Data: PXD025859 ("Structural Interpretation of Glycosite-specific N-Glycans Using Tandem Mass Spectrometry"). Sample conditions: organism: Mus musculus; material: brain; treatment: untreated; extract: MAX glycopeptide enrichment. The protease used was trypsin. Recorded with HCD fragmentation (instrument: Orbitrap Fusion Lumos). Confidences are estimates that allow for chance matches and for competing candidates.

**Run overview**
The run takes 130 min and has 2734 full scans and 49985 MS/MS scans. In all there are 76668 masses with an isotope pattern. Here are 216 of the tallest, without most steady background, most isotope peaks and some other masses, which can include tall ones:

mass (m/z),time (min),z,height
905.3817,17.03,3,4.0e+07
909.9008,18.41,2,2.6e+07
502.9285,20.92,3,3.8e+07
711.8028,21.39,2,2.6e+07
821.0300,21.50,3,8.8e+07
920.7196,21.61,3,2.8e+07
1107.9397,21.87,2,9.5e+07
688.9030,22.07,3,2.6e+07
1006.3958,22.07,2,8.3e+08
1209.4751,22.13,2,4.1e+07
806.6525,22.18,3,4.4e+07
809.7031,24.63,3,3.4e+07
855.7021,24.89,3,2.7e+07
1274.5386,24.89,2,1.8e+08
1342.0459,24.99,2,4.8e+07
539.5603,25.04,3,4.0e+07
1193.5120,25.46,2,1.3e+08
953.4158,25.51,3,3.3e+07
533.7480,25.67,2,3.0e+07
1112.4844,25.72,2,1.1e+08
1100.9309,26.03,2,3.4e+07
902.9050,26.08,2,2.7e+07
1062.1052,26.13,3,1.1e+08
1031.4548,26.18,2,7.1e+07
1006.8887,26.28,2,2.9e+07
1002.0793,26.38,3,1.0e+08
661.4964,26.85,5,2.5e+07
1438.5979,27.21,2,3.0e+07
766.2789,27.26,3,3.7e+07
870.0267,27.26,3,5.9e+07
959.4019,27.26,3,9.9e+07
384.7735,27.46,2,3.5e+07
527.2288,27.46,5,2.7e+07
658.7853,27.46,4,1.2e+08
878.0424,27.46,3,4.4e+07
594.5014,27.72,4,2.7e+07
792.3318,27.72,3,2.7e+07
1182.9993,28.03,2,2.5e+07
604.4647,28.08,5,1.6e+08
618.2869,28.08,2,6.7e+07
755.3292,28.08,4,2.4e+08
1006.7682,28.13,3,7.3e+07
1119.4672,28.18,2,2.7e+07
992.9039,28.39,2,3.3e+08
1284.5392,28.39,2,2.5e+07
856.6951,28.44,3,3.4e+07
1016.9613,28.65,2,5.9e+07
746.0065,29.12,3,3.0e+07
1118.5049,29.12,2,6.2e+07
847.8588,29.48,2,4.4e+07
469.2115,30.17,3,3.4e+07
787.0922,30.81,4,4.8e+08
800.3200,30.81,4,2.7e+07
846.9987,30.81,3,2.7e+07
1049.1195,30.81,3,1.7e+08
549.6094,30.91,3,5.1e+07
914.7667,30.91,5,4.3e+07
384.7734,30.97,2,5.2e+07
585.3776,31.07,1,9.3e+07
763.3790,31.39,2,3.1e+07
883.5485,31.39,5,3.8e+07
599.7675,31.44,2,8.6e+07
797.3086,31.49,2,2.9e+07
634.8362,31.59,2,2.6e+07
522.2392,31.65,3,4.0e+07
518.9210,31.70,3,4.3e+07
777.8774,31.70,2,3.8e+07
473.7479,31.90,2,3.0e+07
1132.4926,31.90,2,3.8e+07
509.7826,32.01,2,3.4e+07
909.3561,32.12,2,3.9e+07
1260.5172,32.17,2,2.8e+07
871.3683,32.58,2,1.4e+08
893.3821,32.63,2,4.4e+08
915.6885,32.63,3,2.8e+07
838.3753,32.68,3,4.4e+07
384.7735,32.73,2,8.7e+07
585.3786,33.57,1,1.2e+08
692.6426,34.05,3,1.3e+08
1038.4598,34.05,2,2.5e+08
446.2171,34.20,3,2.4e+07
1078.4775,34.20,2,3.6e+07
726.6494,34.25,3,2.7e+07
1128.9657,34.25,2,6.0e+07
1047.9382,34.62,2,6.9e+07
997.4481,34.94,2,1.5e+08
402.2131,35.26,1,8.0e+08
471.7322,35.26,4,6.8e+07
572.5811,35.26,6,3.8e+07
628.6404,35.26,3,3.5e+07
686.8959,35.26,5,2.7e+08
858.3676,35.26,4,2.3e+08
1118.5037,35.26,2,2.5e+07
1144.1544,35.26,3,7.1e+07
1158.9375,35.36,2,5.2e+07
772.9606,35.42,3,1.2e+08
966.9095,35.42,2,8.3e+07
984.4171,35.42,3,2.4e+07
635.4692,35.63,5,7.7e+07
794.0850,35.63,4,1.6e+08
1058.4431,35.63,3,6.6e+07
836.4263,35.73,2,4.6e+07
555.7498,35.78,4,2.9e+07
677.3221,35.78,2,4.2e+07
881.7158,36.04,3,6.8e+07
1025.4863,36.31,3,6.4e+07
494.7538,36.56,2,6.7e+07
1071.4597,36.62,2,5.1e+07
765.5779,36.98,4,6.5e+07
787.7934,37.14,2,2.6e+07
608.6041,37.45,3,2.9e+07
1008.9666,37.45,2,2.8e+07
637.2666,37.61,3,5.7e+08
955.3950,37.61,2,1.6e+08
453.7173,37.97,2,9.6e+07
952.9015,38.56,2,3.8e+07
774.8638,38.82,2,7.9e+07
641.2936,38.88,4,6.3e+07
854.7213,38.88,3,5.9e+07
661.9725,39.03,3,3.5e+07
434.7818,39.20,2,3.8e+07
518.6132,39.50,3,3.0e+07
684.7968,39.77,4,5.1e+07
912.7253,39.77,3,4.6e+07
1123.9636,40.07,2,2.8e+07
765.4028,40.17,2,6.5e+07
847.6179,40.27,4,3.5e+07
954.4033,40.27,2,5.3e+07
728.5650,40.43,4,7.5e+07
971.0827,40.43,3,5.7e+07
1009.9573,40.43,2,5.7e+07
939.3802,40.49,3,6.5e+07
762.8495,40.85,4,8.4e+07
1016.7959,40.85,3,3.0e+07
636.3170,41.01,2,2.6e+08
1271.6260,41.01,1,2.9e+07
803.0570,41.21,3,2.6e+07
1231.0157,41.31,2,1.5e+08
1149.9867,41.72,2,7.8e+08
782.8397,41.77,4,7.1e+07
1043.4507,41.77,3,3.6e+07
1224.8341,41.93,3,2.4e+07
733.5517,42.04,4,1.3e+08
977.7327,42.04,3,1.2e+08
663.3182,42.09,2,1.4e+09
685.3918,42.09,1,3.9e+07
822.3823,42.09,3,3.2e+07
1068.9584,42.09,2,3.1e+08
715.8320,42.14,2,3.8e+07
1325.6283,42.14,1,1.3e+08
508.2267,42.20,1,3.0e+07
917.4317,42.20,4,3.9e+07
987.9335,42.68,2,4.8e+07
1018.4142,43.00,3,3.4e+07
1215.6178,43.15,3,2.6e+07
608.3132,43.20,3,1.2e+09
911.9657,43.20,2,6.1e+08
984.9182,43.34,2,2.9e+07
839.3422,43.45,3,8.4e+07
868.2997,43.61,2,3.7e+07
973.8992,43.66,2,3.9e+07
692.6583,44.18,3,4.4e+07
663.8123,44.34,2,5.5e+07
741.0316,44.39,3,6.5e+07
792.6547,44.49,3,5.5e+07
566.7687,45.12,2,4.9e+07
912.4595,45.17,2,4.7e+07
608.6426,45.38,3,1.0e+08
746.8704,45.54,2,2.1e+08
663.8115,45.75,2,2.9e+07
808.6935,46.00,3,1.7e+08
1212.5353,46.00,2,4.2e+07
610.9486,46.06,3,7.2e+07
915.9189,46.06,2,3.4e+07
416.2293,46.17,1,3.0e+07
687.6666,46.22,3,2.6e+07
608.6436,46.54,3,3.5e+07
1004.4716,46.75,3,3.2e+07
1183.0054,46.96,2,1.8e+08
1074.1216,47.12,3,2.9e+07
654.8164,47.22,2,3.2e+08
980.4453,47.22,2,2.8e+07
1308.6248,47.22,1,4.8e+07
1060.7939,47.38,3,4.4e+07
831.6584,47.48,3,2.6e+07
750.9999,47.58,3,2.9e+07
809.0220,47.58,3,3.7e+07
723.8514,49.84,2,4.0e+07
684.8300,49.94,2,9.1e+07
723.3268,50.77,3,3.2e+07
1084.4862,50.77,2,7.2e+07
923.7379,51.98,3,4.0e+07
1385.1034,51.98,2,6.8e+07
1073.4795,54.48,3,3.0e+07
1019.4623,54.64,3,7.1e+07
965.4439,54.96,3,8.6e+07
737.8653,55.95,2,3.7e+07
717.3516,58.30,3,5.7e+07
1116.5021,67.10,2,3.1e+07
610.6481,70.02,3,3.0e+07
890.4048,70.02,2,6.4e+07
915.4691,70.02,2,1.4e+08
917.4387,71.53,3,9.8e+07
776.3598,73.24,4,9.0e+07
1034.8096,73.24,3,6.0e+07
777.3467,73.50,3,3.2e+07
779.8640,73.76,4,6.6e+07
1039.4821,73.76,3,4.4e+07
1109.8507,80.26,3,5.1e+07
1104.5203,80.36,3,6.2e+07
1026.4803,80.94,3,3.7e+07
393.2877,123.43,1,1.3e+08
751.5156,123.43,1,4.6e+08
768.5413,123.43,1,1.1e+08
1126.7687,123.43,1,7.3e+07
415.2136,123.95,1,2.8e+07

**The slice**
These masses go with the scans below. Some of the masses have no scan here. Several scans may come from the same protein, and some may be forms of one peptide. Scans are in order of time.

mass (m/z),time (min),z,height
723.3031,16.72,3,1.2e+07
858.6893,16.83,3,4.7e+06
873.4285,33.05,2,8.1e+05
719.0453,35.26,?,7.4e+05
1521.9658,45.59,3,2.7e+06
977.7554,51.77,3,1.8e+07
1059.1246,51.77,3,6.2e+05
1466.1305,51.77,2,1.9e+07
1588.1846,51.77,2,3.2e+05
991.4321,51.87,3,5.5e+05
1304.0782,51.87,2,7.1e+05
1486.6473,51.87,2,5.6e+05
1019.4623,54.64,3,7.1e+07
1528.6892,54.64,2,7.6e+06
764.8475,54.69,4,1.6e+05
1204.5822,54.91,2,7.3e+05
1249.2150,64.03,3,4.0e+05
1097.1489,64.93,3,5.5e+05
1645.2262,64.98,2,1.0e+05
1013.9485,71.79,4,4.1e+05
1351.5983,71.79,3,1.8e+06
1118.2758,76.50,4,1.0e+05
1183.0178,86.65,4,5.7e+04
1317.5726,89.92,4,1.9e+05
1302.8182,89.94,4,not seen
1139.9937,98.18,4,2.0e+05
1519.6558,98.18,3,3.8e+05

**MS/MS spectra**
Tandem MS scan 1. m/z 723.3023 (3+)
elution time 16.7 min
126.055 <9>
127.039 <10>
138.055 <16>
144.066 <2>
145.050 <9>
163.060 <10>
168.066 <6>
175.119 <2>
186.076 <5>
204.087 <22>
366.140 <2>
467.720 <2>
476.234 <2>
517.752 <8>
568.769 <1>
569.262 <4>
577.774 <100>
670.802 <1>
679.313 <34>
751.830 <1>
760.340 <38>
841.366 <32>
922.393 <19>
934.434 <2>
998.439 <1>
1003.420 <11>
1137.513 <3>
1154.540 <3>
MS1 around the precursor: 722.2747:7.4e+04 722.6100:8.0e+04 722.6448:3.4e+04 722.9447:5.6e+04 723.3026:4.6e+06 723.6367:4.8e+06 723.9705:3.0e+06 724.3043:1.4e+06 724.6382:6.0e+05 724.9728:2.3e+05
Labelled peaks: -
Candidates: unknown

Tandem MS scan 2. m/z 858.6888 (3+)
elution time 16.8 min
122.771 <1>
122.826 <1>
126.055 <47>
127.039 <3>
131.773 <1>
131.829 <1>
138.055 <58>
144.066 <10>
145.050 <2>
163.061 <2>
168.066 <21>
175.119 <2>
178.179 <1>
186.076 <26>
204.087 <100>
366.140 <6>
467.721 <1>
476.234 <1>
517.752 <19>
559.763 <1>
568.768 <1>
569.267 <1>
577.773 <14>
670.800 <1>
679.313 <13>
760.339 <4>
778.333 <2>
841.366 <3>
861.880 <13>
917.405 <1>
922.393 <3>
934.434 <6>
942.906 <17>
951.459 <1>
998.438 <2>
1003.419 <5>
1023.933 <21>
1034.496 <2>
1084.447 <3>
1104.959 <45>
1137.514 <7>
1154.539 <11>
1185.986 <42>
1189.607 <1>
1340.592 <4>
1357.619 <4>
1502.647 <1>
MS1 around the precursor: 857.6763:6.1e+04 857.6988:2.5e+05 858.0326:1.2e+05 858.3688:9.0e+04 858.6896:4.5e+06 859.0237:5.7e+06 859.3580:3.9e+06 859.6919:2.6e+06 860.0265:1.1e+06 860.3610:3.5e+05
Labelled peaks: -
Candidates: not identified

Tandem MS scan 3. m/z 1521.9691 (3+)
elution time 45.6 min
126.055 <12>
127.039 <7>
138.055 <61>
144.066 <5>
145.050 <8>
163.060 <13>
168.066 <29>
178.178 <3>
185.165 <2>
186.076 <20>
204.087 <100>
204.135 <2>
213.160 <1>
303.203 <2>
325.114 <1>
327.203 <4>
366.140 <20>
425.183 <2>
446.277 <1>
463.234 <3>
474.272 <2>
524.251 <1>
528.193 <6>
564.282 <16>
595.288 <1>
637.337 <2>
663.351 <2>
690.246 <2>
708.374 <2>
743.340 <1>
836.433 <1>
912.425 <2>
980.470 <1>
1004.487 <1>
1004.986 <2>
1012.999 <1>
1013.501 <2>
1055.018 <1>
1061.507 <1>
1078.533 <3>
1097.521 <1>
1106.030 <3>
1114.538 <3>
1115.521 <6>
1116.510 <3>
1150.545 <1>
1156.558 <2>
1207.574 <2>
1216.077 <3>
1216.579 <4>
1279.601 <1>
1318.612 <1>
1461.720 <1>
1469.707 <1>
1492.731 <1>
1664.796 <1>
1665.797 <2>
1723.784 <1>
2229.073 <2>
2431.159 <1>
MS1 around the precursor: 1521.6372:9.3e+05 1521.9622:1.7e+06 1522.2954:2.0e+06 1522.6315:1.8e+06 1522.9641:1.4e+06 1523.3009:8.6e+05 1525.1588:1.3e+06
Labelled peaks: -
Candidates: unassigned

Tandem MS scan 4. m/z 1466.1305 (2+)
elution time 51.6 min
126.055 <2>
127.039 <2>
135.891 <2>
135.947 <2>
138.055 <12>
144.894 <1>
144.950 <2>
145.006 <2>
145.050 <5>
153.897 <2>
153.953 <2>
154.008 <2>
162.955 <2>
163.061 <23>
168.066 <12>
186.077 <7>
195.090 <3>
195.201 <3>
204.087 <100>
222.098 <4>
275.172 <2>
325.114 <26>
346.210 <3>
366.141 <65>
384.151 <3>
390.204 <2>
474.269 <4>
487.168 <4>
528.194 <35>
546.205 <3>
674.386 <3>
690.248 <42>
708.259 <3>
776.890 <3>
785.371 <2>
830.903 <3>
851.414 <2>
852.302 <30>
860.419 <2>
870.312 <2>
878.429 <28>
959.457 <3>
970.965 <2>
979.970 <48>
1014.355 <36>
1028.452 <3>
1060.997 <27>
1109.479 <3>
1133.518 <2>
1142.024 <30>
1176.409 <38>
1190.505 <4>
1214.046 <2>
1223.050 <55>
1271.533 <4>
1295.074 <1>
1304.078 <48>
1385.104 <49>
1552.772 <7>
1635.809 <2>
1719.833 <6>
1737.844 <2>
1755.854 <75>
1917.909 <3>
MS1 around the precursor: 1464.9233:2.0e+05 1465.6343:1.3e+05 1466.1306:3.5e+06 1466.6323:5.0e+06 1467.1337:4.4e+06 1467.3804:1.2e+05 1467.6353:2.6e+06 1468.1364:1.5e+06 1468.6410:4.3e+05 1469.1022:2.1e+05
Labelled peaks:
- HexNAc fragment oxonium, 138.055
- HexNAc-2H2O oxonium, 168.066
- HexNAc-H2O oxonium, 186.077
- HexNAc oxonium, 204.087
- y2, 275.172
- y3, 346.210
- HexHexNAc oxonium, 366.141
- b3, 390.204
- y4, 474.269
- Hex2HexNAc oxonium, 528.194
- y6, 674.386
- Y0²⁺, 776.890
- Y1²⁺, 878.429
- Y2²⁺, 979.970
- Y3²⁺, 1060.997
- Y4²⁺, 1142.024
- Y5²⁺, 1223.050
- Y0, 1552.772
- Y1, 1755.854
Candidates:
1) FLEPYN[+1378.4757]DSIQAQK [90%]

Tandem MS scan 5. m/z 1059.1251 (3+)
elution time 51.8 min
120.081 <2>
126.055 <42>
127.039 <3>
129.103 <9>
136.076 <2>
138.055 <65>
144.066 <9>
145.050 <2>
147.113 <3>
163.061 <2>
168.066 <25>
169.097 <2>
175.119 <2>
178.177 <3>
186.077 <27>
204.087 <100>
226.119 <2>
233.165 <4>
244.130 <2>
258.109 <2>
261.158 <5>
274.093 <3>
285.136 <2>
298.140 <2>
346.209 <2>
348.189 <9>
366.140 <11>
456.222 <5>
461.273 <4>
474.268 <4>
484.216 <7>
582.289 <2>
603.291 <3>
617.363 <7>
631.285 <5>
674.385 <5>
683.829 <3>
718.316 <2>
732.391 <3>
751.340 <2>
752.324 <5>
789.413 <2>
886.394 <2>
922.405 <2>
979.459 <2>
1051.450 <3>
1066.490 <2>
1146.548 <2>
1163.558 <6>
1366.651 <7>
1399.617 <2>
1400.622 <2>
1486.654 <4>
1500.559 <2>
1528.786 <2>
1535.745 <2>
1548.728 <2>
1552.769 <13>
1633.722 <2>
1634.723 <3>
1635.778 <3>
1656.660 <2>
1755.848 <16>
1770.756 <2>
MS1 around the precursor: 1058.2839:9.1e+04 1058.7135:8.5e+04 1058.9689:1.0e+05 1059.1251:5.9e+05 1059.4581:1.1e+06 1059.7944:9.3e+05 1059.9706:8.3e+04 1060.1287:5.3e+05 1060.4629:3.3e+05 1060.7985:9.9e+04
Labelled peaks:
- immonium F, 120.081
- y1-H2O, 129.103
- immonium Y, 136.076
- HexNAc fragment oxonium, 138.055
- HexNAc fragment oxonium, 144.066
- y1, 147.113
- HexNAc-2H2O oxonium, 168.066
- HexNAc-H2O oxonium, 186.077
- HexNAc oxonium, 204.087
- a2, 233.165
- b2, 261.158
- y3, 346.209
- HexHexNAc oxonium, 366.140
- y4, 474.268
- y10²⁺, 582.289
- y6, 674.385
- y7, 789.413
- y10-NH3, 1146.548
- Y0, 1552.769
- Y1, 1755.848
Candidates:
1) FLEPYN[+1622.5816]DSIQAQK [90%]

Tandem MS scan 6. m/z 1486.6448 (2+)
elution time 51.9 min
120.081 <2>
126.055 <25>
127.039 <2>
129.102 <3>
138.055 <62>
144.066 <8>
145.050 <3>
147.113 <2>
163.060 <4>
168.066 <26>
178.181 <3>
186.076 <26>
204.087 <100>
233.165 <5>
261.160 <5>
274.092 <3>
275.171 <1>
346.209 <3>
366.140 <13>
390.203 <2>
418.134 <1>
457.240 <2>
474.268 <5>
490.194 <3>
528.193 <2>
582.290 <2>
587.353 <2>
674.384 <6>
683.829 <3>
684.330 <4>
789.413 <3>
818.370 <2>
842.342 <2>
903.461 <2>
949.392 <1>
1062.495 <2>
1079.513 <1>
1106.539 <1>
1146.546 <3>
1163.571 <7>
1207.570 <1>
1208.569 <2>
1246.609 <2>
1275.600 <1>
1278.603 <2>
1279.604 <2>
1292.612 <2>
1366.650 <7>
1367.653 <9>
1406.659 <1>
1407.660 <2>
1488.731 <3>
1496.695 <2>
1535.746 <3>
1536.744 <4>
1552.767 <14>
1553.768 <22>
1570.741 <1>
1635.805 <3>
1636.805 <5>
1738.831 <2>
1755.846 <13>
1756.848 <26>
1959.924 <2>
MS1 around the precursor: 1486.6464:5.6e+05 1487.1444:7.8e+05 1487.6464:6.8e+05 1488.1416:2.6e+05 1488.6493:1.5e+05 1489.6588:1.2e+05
Labelled peaks:
- immonium F, 120.081
- y1-H2O, 129.102
- HexNAc fragment oxonium, 138.055
- HexNAc fragment oxonium, 144.066
- y1, 147.113
- HexNAc-2H2O oxonium, 168.066
- HexNAc-H2O oxonium, 186.076
- HexNAc oxonium, 204.087
- a2, 233.165
- b2, 261.160
- y2, 275.171
- y3, 346.209
- HexHexNAc oxonium, 366.140
- b3, 390.203
- y4-NH3, 457.240
- y4, 474.268
- int(PYND), 490.194
- Hex2HexNAc oxonium, 528.193
- y10²⁺, 582.290
- y5, 587.353
- y6, 674.384
- y7, 789.413
- y8, 903.461
- b8-NH3, 949.392
- b9, 1079.513
- y10-NH3, 1146.546
- y10, 1163.571
- b10, 1207.570
- b10 13C, 1208.569
- b11, 1278.603
- b11 13C, 1279.604
- y11, 1292.612
- b12, 1406.659
- b12 13C, 1407.660
- Y0, 1552.767
- Y0 13C, 1553.768
- Y1, 1755.846
- Y1 13C, 1756.848
Candidates:
1) FLEPYNDSIQAQK carrying about 1420 Da of N-glycan of unsettled composition [90%]

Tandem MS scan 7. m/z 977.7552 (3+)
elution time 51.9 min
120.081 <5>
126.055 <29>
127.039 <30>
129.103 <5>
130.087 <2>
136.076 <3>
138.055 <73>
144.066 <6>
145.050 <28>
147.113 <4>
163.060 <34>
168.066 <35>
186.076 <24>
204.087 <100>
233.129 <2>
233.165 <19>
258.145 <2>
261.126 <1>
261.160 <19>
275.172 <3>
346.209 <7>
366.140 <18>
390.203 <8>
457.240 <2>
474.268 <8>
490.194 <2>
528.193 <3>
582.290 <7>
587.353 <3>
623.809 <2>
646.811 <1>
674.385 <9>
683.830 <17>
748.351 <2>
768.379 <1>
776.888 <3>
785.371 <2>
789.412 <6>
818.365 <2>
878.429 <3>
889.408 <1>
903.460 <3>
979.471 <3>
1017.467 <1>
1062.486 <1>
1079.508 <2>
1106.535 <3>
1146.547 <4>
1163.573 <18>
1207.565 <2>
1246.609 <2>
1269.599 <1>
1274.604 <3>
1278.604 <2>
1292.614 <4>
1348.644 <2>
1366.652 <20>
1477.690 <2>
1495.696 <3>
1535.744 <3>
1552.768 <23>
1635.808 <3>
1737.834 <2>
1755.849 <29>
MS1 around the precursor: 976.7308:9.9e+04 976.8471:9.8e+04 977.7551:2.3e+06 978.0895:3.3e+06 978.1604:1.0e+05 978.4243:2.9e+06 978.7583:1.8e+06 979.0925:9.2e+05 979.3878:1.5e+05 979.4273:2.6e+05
Labelled peaks:
- immonium F, 120.081
- y1-H2O, 129.103
- y1-NH3, 130.087
- immonium Y, 136.076
- HexNAc fragment oxonium, 138.055
- HexNAc fragment oxonium, 144.066
- y1, 147.113
- HexNAc-2H2O oxonium, 168.066
- HexNAc-H2O oxonium, 186.076
- HexNAc oxonium, 204.087
- int(PY-CO), 233.129
- a2, 233.165
- y2-NH3, 258.145
- int(PY), 261.126
- b2, 261.160
- y2, 275.172
- y3, 346.209
- HexHexNAc oxonium, 366.140
- b3, 390.203
- y4-NH3, 457.240
- y4, 474.268
- int(PYND), 490.194
- Hex2HexNAc oxonium, 528.193
- y10²⁺, 582.290
- y5, 587.353
- y11²⁺, 646.811
- y6, 674.385
- Y0²⁺, 776.888
- y7, 789.412
- Y1²⁺, 878.429
- y8, 903.460
- b9-NH3, 1062.486
- b9, 1079.508
- y10-NH3, 1146.547
- y10, 1163.573
- b10, 1207.565
- y11-H2O, 1274.604
- b11, 1278.604
- y11, 1292.614
- Y0, 1552.768
- Y1, 1755.849
Candidates:
1) FLEPYN[+1378.4757]DSIQAQK [90%]

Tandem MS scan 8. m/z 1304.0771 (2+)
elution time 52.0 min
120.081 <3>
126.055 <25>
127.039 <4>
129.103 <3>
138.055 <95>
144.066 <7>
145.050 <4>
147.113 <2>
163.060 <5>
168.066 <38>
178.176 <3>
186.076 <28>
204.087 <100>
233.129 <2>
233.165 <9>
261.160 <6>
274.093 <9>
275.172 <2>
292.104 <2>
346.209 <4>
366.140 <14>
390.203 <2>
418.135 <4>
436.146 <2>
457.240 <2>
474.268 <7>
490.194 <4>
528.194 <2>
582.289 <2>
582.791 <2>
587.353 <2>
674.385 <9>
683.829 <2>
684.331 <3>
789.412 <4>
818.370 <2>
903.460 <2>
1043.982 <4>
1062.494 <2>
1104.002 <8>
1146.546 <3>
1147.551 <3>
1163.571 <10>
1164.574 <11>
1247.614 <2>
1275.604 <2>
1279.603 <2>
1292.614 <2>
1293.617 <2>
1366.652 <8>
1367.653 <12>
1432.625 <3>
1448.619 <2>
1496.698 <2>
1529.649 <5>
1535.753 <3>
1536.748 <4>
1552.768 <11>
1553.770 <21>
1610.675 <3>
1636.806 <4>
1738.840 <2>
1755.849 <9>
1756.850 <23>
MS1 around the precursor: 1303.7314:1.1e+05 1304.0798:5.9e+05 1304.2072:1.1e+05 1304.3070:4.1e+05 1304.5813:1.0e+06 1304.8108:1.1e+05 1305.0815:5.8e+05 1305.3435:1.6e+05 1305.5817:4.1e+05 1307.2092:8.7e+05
Labelled peaks:
- immonium F, 120.081
- y1-H2O, 129.103
- HexNAc fragment oxonium, 138.055
- HexNAc fragment oxonium, 144.066
- y1, 147.113
- HexNAc-2H2O oxonium, 168.066
- HexNAc-H2O oxonium, 186.076
- HexNAc oxonium, 204.087
- a2, 233.165
- b2, 261.160
- y2, 275.172
- y3, 346.209
- HexHexNAc oxonium, 366.140
- b3, 390.203
- y4-NH3, 457.240
- y4, 474.268
- int(PYND), 490.194
- Hex2HexNAc oxonium, 528.194
- y10²⁺, 582.289
- y10²⁺ 13C, 582.791
- y5, 587.353
- y6, 674.385
- y7, 789.412
- y8, 903.460
- y10-NH3, 1146.546
- y10-NH3 13C, 1147.551
- y10, 1163.571
- y10 13C, 1164.574
- y11, 1292.614
- y11 13C, 1293.617
- Y0, 1552.768
- Y1, 1755.849
Candidates:
1) FLEPYNDSIQAQK with an N-glycan of about 1054 Da, composition not settled [90%]

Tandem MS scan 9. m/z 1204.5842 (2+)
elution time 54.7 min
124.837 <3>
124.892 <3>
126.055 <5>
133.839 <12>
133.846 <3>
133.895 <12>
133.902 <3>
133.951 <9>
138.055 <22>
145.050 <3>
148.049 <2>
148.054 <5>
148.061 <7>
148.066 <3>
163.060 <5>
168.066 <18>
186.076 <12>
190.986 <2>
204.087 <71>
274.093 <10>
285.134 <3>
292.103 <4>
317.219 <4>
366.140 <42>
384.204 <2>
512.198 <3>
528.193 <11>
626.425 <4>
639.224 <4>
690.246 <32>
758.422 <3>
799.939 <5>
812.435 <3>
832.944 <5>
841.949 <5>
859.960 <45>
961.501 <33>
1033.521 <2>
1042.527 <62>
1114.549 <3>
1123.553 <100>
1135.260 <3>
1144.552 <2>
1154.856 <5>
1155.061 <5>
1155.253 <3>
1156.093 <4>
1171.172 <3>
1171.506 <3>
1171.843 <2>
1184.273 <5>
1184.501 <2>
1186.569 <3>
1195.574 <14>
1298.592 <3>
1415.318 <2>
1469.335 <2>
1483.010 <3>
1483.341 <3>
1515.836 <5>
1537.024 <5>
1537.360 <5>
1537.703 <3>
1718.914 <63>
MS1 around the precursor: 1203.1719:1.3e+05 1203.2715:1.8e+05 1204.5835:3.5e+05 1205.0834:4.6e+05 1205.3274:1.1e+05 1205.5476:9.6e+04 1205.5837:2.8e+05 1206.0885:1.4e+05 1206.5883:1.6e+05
Labelled peaks:
- HexNAc fragment oxonium, 138.055
- HexNAc-2H2O oxonium, 168.066
- HexNAc-H2O oxonium, 186.076
- HexNAc oxonium, 204.087
- b2, 285.134
- y3, 317.219
- HexHexNAc oxonium, 366.140
- b3, 384.204
- Hex2HexNAc oxonium, 528.193
- y6, 626.425
- Y0²⁺, 758.422
- Y1²⁺, 859.960
- Y2²⁺, 961.501
- Y3²⁺, 1042.527
- Y4²⁺, 1123.553
- Y0, 1515.836
- Y1, 1718.914
Candidates:
1) FHVN[+892.3172]YTQPLVAVK [90%]

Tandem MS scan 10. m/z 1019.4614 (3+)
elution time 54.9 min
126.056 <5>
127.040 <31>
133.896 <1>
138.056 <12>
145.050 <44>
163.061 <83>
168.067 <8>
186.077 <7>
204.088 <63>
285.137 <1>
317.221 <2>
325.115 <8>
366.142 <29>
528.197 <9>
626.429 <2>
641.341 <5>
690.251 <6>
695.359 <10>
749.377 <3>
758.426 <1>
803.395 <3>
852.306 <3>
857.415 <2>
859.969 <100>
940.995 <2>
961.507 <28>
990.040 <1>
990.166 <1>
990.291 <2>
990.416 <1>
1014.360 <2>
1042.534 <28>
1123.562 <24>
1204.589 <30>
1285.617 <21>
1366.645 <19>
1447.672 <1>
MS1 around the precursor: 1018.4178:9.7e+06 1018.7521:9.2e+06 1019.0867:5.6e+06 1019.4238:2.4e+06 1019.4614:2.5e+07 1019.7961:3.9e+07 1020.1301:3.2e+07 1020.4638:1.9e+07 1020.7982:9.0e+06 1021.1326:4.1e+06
Labelled peaks:
- HexNAc fragment oxonium, 138.056
- HexNAc-2H2O oxonium, 168.067
- HexNAc-H2O oxonium, 186.077
- HexNAc oxonium, 204.088
- b2, 285.137
- y3, 317.221
- HexHexNAc oxonium, 366.142
- Hex2HexNAc oxonium, 528.197
- y6, 626.429
- Y2³⁺, 641.341
- Y3³⁺, 695.359
- Y4³⁺, 749.377
- Y0²⁺, 758.426
- Y5³⁺, 803.395
- Y1²⁺, 859.969
- Y2²⁺, 961.507
- Y3²⁺, 1042.534
- Y4²⁺, 1123.562
- Y5²⁺, 1204.589
Candidates:
1) FHVN[+1540.5285]YTQPLVAVK [90%]

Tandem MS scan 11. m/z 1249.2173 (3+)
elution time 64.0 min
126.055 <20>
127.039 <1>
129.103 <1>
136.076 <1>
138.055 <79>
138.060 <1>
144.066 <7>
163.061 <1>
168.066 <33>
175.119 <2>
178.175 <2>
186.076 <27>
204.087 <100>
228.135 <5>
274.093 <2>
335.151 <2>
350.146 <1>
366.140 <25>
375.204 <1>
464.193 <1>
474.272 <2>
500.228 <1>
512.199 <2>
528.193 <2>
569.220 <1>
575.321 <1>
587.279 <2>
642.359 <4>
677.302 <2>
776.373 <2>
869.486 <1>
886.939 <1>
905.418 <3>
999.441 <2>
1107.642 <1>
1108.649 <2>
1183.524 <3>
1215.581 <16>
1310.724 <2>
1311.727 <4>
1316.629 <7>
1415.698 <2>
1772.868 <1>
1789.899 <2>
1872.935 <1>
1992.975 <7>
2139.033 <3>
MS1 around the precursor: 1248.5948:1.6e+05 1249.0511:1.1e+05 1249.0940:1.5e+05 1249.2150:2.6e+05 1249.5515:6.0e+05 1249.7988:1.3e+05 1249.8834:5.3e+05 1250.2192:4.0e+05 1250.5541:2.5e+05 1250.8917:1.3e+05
Labelled peaks:
- HexNAc fragment oxonium, 138.055
- HexNAc fragment oxonium, 144.066
- HexNAc-2H2O oxonium, 168.066
- y1, 175.119
- HexNAc-H2O oxonium, 186.076
- HexNAc oxonium, 204.087
- int(LN), 228.135
- y2, 335.151
- HexHexNAc oxonium, 366.140
- b3, 375.204
- y3, 464.193
- b4, 474.272
- HexHexNAcFuc oxonium, 512.199
- Hex2HexNAc oxonium, 528.193
- b5, 575.321
- y5, 677.302
- y6, 776.373
- y7, 905.418
- y10, 1215.581
- y11, 1316.629
- y12, 1415.698
- Y0, 1789.899
- Y1, 1992.975
- Y1+Fuc, 2139.033
Candidates:
1) FLNVTPNVEVNVEC[+57.0215]R plus an N-glycan near 1956 Da; its composition is open [90%]

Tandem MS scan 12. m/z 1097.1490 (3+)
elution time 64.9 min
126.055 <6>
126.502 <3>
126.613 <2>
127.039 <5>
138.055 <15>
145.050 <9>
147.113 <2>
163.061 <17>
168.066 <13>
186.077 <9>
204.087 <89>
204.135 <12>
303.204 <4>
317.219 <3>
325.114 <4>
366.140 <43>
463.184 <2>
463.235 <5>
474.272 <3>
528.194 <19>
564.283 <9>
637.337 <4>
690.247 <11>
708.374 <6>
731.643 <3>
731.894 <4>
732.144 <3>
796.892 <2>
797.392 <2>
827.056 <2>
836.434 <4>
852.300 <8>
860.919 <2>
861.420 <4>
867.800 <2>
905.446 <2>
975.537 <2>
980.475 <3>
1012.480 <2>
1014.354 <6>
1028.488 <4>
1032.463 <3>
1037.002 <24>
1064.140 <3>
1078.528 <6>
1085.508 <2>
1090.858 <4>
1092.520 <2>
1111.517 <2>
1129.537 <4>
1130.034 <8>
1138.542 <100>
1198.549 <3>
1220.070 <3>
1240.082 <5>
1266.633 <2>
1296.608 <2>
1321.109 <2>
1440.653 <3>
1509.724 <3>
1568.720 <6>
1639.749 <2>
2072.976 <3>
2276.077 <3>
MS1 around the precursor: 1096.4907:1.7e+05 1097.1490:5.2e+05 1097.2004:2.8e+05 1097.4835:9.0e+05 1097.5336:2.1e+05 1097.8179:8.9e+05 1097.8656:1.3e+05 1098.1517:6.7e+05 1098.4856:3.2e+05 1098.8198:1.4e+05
Labelled peaks:
- HexNAc fragment oxonium, 138.055
- y1, 147.113
- HexNAc-2H2O oxonium, 168.066
- HexNAc-H2O oxonium, 186.077
- HexNAc oxonium, 204.087
- y2, 204.135
- y3, 303.204
- HexHexNAc oxonium, 366.140
- y4, 463.235
- b4, 474.272
- Hex2HexNAc oxonium, 528.194
- y5, 564.283
- b5, 637.337
- b6, 708.374
- Y2³⁺, 827.056
- b8, 836.434
- Y0²⁺, 1037.002
- b10, 1078.528
- Y1²⁺, 1138.542
- Y2²⁺, 1240.082
- b12, 1296.608
- Y3²⁺, 1321.109
- b14, 1509.724
- Y1, 2276.077
Candidates:
1) VINFYAGANQSMNVTC[+57.0215]VGK, carrying an N-glycan of composition HexNAc2Hex5 (+1216.423 Da) at an undetermined site [90%]

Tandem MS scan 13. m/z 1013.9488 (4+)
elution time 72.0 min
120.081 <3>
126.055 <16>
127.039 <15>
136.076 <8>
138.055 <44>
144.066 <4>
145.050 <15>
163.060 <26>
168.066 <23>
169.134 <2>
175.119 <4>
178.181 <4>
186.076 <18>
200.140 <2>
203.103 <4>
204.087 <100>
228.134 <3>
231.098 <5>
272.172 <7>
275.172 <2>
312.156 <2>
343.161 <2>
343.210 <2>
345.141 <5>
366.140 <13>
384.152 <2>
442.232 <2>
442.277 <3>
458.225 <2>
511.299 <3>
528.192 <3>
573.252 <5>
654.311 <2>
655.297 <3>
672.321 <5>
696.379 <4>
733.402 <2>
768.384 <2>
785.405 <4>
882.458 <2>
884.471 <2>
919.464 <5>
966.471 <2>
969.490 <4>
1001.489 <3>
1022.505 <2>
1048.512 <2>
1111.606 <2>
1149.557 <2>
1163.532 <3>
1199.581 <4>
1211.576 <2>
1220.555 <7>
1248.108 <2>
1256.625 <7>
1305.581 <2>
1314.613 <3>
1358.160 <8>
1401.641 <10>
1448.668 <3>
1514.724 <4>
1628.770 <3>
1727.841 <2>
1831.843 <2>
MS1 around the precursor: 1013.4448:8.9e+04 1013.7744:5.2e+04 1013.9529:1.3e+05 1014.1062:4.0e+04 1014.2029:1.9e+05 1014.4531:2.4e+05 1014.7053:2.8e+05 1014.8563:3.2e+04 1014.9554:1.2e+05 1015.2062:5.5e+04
Labelled peaks:
- HexNAc fragment oxonium, 138.055
- HexNAc fragment oxonium, 144.066
- HexNAc-2H2O oxonium, 168.066
- HexNAc-H2O oxonium, 186.076
- int(NL-CO), 200.140
- a2, 203.103
- HexNAc oxonium, 204.087
- int(NL), 228.134
- b2, 231.098
- y2, 275.172
- int(NLD), 343.161
- b3, 345.141
- HexHexNAc oxonium, 366.140
- int(NLDV), 442.232
- b4, 458.225
- y4, 511.299
- Hex2HexNAc oxonium, 528.192
- b5, 573.252
- b6-H2O, 654.311
- b6-NH3, 655.297
- b6, 672.321
- y6, 696.379
- b7-NH3, 768.384
- b7, 785.405
- y7, 882.458
- b8, 884.471
- y8, 969.490
- b10, 1111.606
- y10, 1199.581
- Y0²⁺, 1256.625
- y11, 1314.613
- Y1²⁺, 1358.160
- y12, 1401.641
- y13, 1514.724
- y14, 1628.770
- y15, 1727.841
Candidates:
1) TENLDVIVN[+1540.5285]ISDTESWGQHVQK [90%]

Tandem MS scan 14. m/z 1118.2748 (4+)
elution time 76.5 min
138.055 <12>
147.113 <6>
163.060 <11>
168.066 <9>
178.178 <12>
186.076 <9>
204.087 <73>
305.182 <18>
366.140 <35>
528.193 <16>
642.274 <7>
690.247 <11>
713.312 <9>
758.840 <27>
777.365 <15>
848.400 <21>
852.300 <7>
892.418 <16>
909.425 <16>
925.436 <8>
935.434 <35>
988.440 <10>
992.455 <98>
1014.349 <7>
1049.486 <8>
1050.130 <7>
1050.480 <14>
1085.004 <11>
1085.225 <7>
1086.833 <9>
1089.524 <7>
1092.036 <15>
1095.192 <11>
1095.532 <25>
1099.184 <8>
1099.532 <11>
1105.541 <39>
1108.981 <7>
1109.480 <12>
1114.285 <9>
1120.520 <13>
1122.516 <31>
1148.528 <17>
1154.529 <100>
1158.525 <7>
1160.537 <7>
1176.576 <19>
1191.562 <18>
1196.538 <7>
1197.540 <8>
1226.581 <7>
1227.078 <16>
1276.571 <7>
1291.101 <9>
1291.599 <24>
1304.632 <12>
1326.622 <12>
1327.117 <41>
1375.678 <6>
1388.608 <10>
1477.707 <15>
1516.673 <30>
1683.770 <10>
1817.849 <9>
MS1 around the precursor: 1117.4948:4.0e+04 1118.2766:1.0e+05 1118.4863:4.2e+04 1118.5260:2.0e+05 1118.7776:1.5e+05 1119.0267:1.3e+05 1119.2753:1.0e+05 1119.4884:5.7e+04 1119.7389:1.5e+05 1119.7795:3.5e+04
Labelled peaks: -
Candidates: no reliable match

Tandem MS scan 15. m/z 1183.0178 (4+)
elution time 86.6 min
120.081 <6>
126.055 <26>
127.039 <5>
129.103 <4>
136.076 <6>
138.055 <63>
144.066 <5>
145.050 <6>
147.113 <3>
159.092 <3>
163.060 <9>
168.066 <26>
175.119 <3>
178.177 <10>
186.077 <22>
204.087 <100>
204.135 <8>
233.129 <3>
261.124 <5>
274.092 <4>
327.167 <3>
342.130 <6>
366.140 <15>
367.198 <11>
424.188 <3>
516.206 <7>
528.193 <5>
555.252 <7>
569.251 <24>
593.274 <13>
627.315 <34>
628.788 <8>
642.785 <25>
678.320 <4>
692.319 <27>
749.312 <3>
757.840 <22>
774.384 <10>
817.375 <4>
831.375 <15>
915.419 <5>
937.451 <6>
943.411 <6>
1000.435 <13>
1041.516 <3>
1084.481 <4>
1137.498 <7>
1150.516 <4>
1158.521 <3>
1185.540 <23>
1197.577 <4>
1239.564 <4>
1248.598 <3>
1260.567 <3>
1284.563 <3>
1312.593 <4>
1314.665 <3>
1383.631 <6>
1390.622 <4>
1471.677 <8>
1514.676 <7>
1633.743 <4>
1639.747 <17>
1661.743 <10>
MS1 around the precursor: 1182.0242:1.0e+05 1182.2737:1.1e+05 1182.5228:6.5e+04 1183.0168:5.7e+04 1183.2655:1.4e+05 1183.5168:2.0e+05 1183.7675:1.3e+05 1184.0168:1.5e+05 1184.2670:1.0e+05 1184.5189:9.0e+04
Labelled peaks: -
Candidates: none found

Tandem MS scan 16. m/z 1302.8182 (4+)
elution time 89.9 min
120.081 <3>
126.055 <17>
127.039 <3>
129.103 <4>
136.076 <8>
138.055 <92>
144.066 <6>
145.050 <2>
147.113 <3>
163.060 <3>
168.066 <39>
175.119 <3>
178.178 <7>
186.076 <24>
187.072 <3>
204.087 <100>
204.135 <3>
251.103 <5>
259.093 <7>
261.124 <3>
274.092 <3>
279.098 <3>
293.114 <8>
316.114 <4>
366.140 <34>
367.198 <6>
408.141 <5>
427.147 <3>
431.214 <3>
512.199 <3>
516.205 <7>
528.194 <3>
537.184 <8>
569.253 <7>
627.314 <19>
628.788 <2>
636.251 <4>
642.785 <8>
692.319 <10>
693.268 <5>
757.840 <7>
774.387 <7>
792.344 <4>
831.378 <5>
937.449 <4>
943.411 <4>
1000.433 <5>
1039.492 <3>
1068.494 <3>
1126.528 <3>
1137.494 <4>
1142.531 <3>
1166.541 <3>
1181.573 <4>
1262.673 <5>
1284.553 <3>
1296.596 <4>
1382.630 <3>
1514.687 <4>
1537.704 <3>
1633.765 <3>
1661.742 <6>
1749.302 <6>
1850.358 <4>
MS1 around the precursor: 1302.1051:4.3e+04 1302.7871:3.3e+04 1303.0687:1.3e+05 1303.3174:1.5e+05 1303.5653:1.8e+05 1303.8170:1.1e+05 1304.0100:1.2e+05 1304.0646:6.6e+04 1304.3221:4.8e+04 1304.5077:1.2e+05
Labelled peaks: -
Candidates: none found

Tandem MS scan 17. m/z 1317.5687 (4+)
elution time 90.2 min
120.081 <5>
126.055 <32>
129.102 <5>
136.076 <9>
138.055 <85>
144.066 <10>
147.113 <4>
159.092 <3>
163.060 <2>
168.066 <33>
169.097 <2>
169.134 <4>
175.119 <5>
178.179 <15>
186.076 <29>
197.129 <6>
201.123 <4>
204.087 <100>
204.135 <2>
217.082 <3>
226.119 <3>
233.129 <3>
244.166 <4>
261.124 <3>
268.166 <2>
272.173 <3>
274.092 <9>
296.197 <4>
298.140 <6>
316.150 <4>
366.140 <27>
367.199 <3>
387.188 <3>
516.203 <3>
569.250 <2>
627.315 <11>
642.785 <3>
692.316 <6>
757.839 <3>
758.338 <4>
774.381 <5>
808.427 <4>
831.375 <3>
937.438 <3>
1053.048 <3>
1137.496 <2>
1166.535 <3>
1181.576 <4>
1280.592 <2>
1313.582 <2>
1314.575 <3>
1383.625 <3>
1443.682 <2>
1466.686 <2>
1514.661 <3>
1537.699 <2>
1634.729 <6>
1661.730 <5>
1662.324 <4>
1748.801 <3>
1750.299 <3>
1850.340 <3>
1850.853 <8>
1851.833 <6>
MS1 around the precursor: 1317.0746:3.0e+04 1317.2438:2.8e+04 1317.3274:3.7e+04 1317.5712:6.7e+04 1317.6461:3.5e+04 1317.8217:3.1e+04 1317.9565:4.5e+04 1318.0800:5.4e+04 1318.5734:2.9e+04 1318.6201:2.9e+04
Labelled peaks:
- immonium F, 120.081
- y1-H2O, 129.102
- immonium Y, 136.076
- HexNAc fragment oxonium, 138.055
- HexNAc fragment oxonium, 144.066
- y1, 147.113
- HexNAc-2H2O oxonium, 168.066
- int(PA), 169.097
- HexNAc-H2O oxonium, 186.076
- int(SI), 201.123
- HexNAc oxonium, 204.087
- y2, 204.135
- int(PY-CO), 233.129
- int(PY), 261.124
- int(SID-H2O), 298.140
- int(SID), 316.150
- HexHexNAc oxonium, 366.140
- y3, 367.199
- b4, 516.203
- b10²⁺, 569.250
- y5, 627.315
- b11²⁺, 642.785
- b12²⁺, 692.316
- b13²⁺, 757.839
- b13²⁺ 13C, 758.338
- y6, 774.381
- b14²⁺, 831.375
- y7, 937.438
- b10, 1137.496
- y9, 1181.576
- b23²⁺, 1280.592
- b12, 1383.625
- b13, 1514.661
- b14, 1661.730
- Y0²⁺, 1748.801
- Y1²⁺, 1850.340
- Y1²⁺ 13C, 1850.853
Candidates:
1) RDEDAENLGHFVMFPANGSIDLMYFPYYGK plus an N-glycan near 1769 Da; its composition is open, taking the precursor as the M+2 isotope peak [90%]

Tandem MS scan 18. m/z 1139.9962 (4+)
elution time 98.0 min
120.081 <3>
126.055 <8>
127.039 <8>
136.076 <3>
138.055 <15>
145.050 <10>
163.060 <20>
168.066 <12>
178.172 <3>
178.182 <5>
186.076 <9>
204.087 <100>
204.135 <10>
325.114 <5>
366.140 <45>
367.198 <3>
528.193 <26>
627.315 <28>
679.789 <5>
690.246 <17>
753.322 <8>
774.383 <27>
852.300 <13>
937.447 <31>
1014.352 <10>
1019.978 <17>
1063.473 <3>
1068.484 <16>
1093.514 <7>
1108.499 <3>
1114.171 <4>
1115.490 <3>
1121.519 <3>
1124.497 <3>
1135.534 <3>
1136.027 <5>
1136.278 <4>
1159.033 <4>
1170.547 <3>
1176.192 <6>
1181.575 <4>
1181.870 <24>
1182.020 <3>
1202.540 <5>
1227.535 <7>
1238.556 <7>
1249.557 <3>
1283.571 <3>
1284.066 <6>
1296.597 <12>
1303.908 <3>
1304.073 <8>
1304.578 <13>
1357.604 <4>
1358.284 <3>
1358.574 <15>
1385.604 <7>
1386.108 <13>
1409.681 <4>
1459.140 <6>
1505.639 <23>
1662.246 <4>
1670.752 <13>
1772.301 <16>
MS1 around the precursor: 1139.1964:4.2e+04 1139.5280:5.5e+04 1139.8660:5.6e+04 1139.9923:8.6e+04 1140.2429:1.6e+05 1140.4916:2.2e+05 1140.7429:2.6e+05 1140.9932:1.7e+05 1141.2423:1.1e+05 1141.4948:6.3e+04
Labelled peaks:
- immonium F, 120.081
- immonium Y, 136.076
- HexNAc fragment oxonium, 138.055
- HexNAc-2H2O oxonium, 168.066
- HexNAc-H2O oxonium, 186.076
- HexNAc oxonium, 204.087
- y2, 204.135
- HexHexNAc oxonium, 366.140
- y3, 367.198
- Hex2HexNAc oxonium, 528.193
- y5, 627.315
- b12²⁺, 679.789
- b13²⁺, 753.322
- y6, 774.383
- y7, 937.447
- y8, 1068.484
- Y0³⁺, 1114.171
- y9, 1181.575
- Y1³⁺, 1181.870
- b22²⁺, 1202.540
- b11, 1227.535
- Y2³⁺, 1249.557
- b23²⁺, 1284.066
- y10, 1296.597
- b24²⁺, 1357.604
- b12, 1358.574
- y11, 1409.681
- b13, 1505.639
- Y0²⁺, 1670.752
- Y1²⁺, 1772.301
Candidates:
1) DEDAENLGHFVMFPANGSIDLMYFPYYGK carrying about 1216 Da of N-glycan of unsettled composition [90%]

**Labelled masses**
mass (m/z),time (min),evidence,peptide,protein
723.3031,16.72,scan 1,unknown,-
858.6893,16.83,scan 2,unknown,-
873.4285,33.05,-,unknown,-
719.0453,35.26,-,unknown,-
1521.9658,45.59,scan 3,unknown,-
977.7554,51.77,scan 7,FLEPYN[+1378.4757]DSIQAQK,Atp1b2
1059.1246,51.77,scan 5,FLEPYN[+1622.5816]DSIQAQK,Atp1b2
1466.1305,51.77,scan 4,FLEPYN[+1378.4757]DSIQAQK,Atp1b2
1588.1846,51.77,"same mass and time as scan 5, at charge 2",FLEPYN[+1622.5816]DSIQAQK,Atp1b2
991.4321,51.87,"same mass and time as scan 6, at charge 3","FLEPYNDSIQAQK, glycosylated (about 1420 Da of glycan, composition uncertain)",Atp1b2
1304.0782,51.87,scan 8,"FLEPYNDSIQAQK with an N-glycan of about 1054 Da, composition not settled",Atp1b2
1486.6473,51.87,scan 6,FLEPYNDSIQAQK plus an N-glycan near 1420 Da; its composition is open,Atp1b2
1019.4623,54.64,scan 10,FHVN[+1540.5285]YTQPLVAVK,Atp1b2
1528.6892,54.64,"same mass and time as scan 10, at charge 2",FHVN[+1540.5285]YTQPLVAVK,Atp1b2
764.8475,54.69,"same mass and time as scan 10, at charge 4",FHVN[+1540.5285]YTQPLVAVK,Atp1b2
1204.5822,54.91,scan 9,FHVN[+892.3172]YTQPLVAVK,Atp1b2
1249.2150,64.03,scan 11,"FLNVTPNVEVNVEC[+57.0215]R with an N-glycan of about 1956 Da, composition not settled",Atp1b2
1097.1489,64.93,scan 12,"VINFYAGANQSMNVTC[+57.0215]VGK plus an N-glycan of composition HexNAc2Hex5 (+1216.423 Da), site not determined",Atp1b2
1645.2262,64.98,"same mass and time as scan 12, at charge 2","VINFYAGANQSMNVTC[+57.0215]VGK, carrying an N-glycan of composition HexNAc2Hex5 (+1216.423 Da) at an undetermined site",Atp1b2
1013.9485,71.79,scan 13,TENLDVIVN[+1540.5285]ISDTESWGQHVQK,Atp1b2
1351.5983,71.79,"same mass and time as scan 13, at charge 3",TENLDVIVN[+1540.5285]ISDTESWGQHVQK,Atp1b2
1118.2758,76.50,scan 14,unknown,-
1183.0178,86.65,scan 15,unknown,-
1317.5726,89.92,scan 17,"RDEDAENLGHFVMFPANGSIDLMYFPYYGK carrying about 1769 Da of N-glycan of unsettled composition, taking the precursor as the M+2 isotope peak",Atp1b2
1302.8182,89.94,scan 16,unknown,-
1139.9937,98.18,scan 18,DEDAENLGHFVMFPANGSIDLMYFPYYGK plus an N-glycan near 1216 Da; its composition is open,Atp1b2
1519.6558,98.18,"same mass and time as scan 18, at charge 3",DEDAENLGHFVMFPANGSIDLMYFPYYGK carrying about 1216 Da of N-glycan of unsettled composition,Atp1b2

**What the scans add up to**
- Scans 4, 5, 6, 7, 8, 9, 10, 11, 12, 13, 17 and 18: 7 peptides of Sodium/potassium-transporting ATPase subunit beta-2 (Atp1b2, P14231). These scans cover residues 88-109, 113-125, 185-233 and 235-262 of its 290 residues.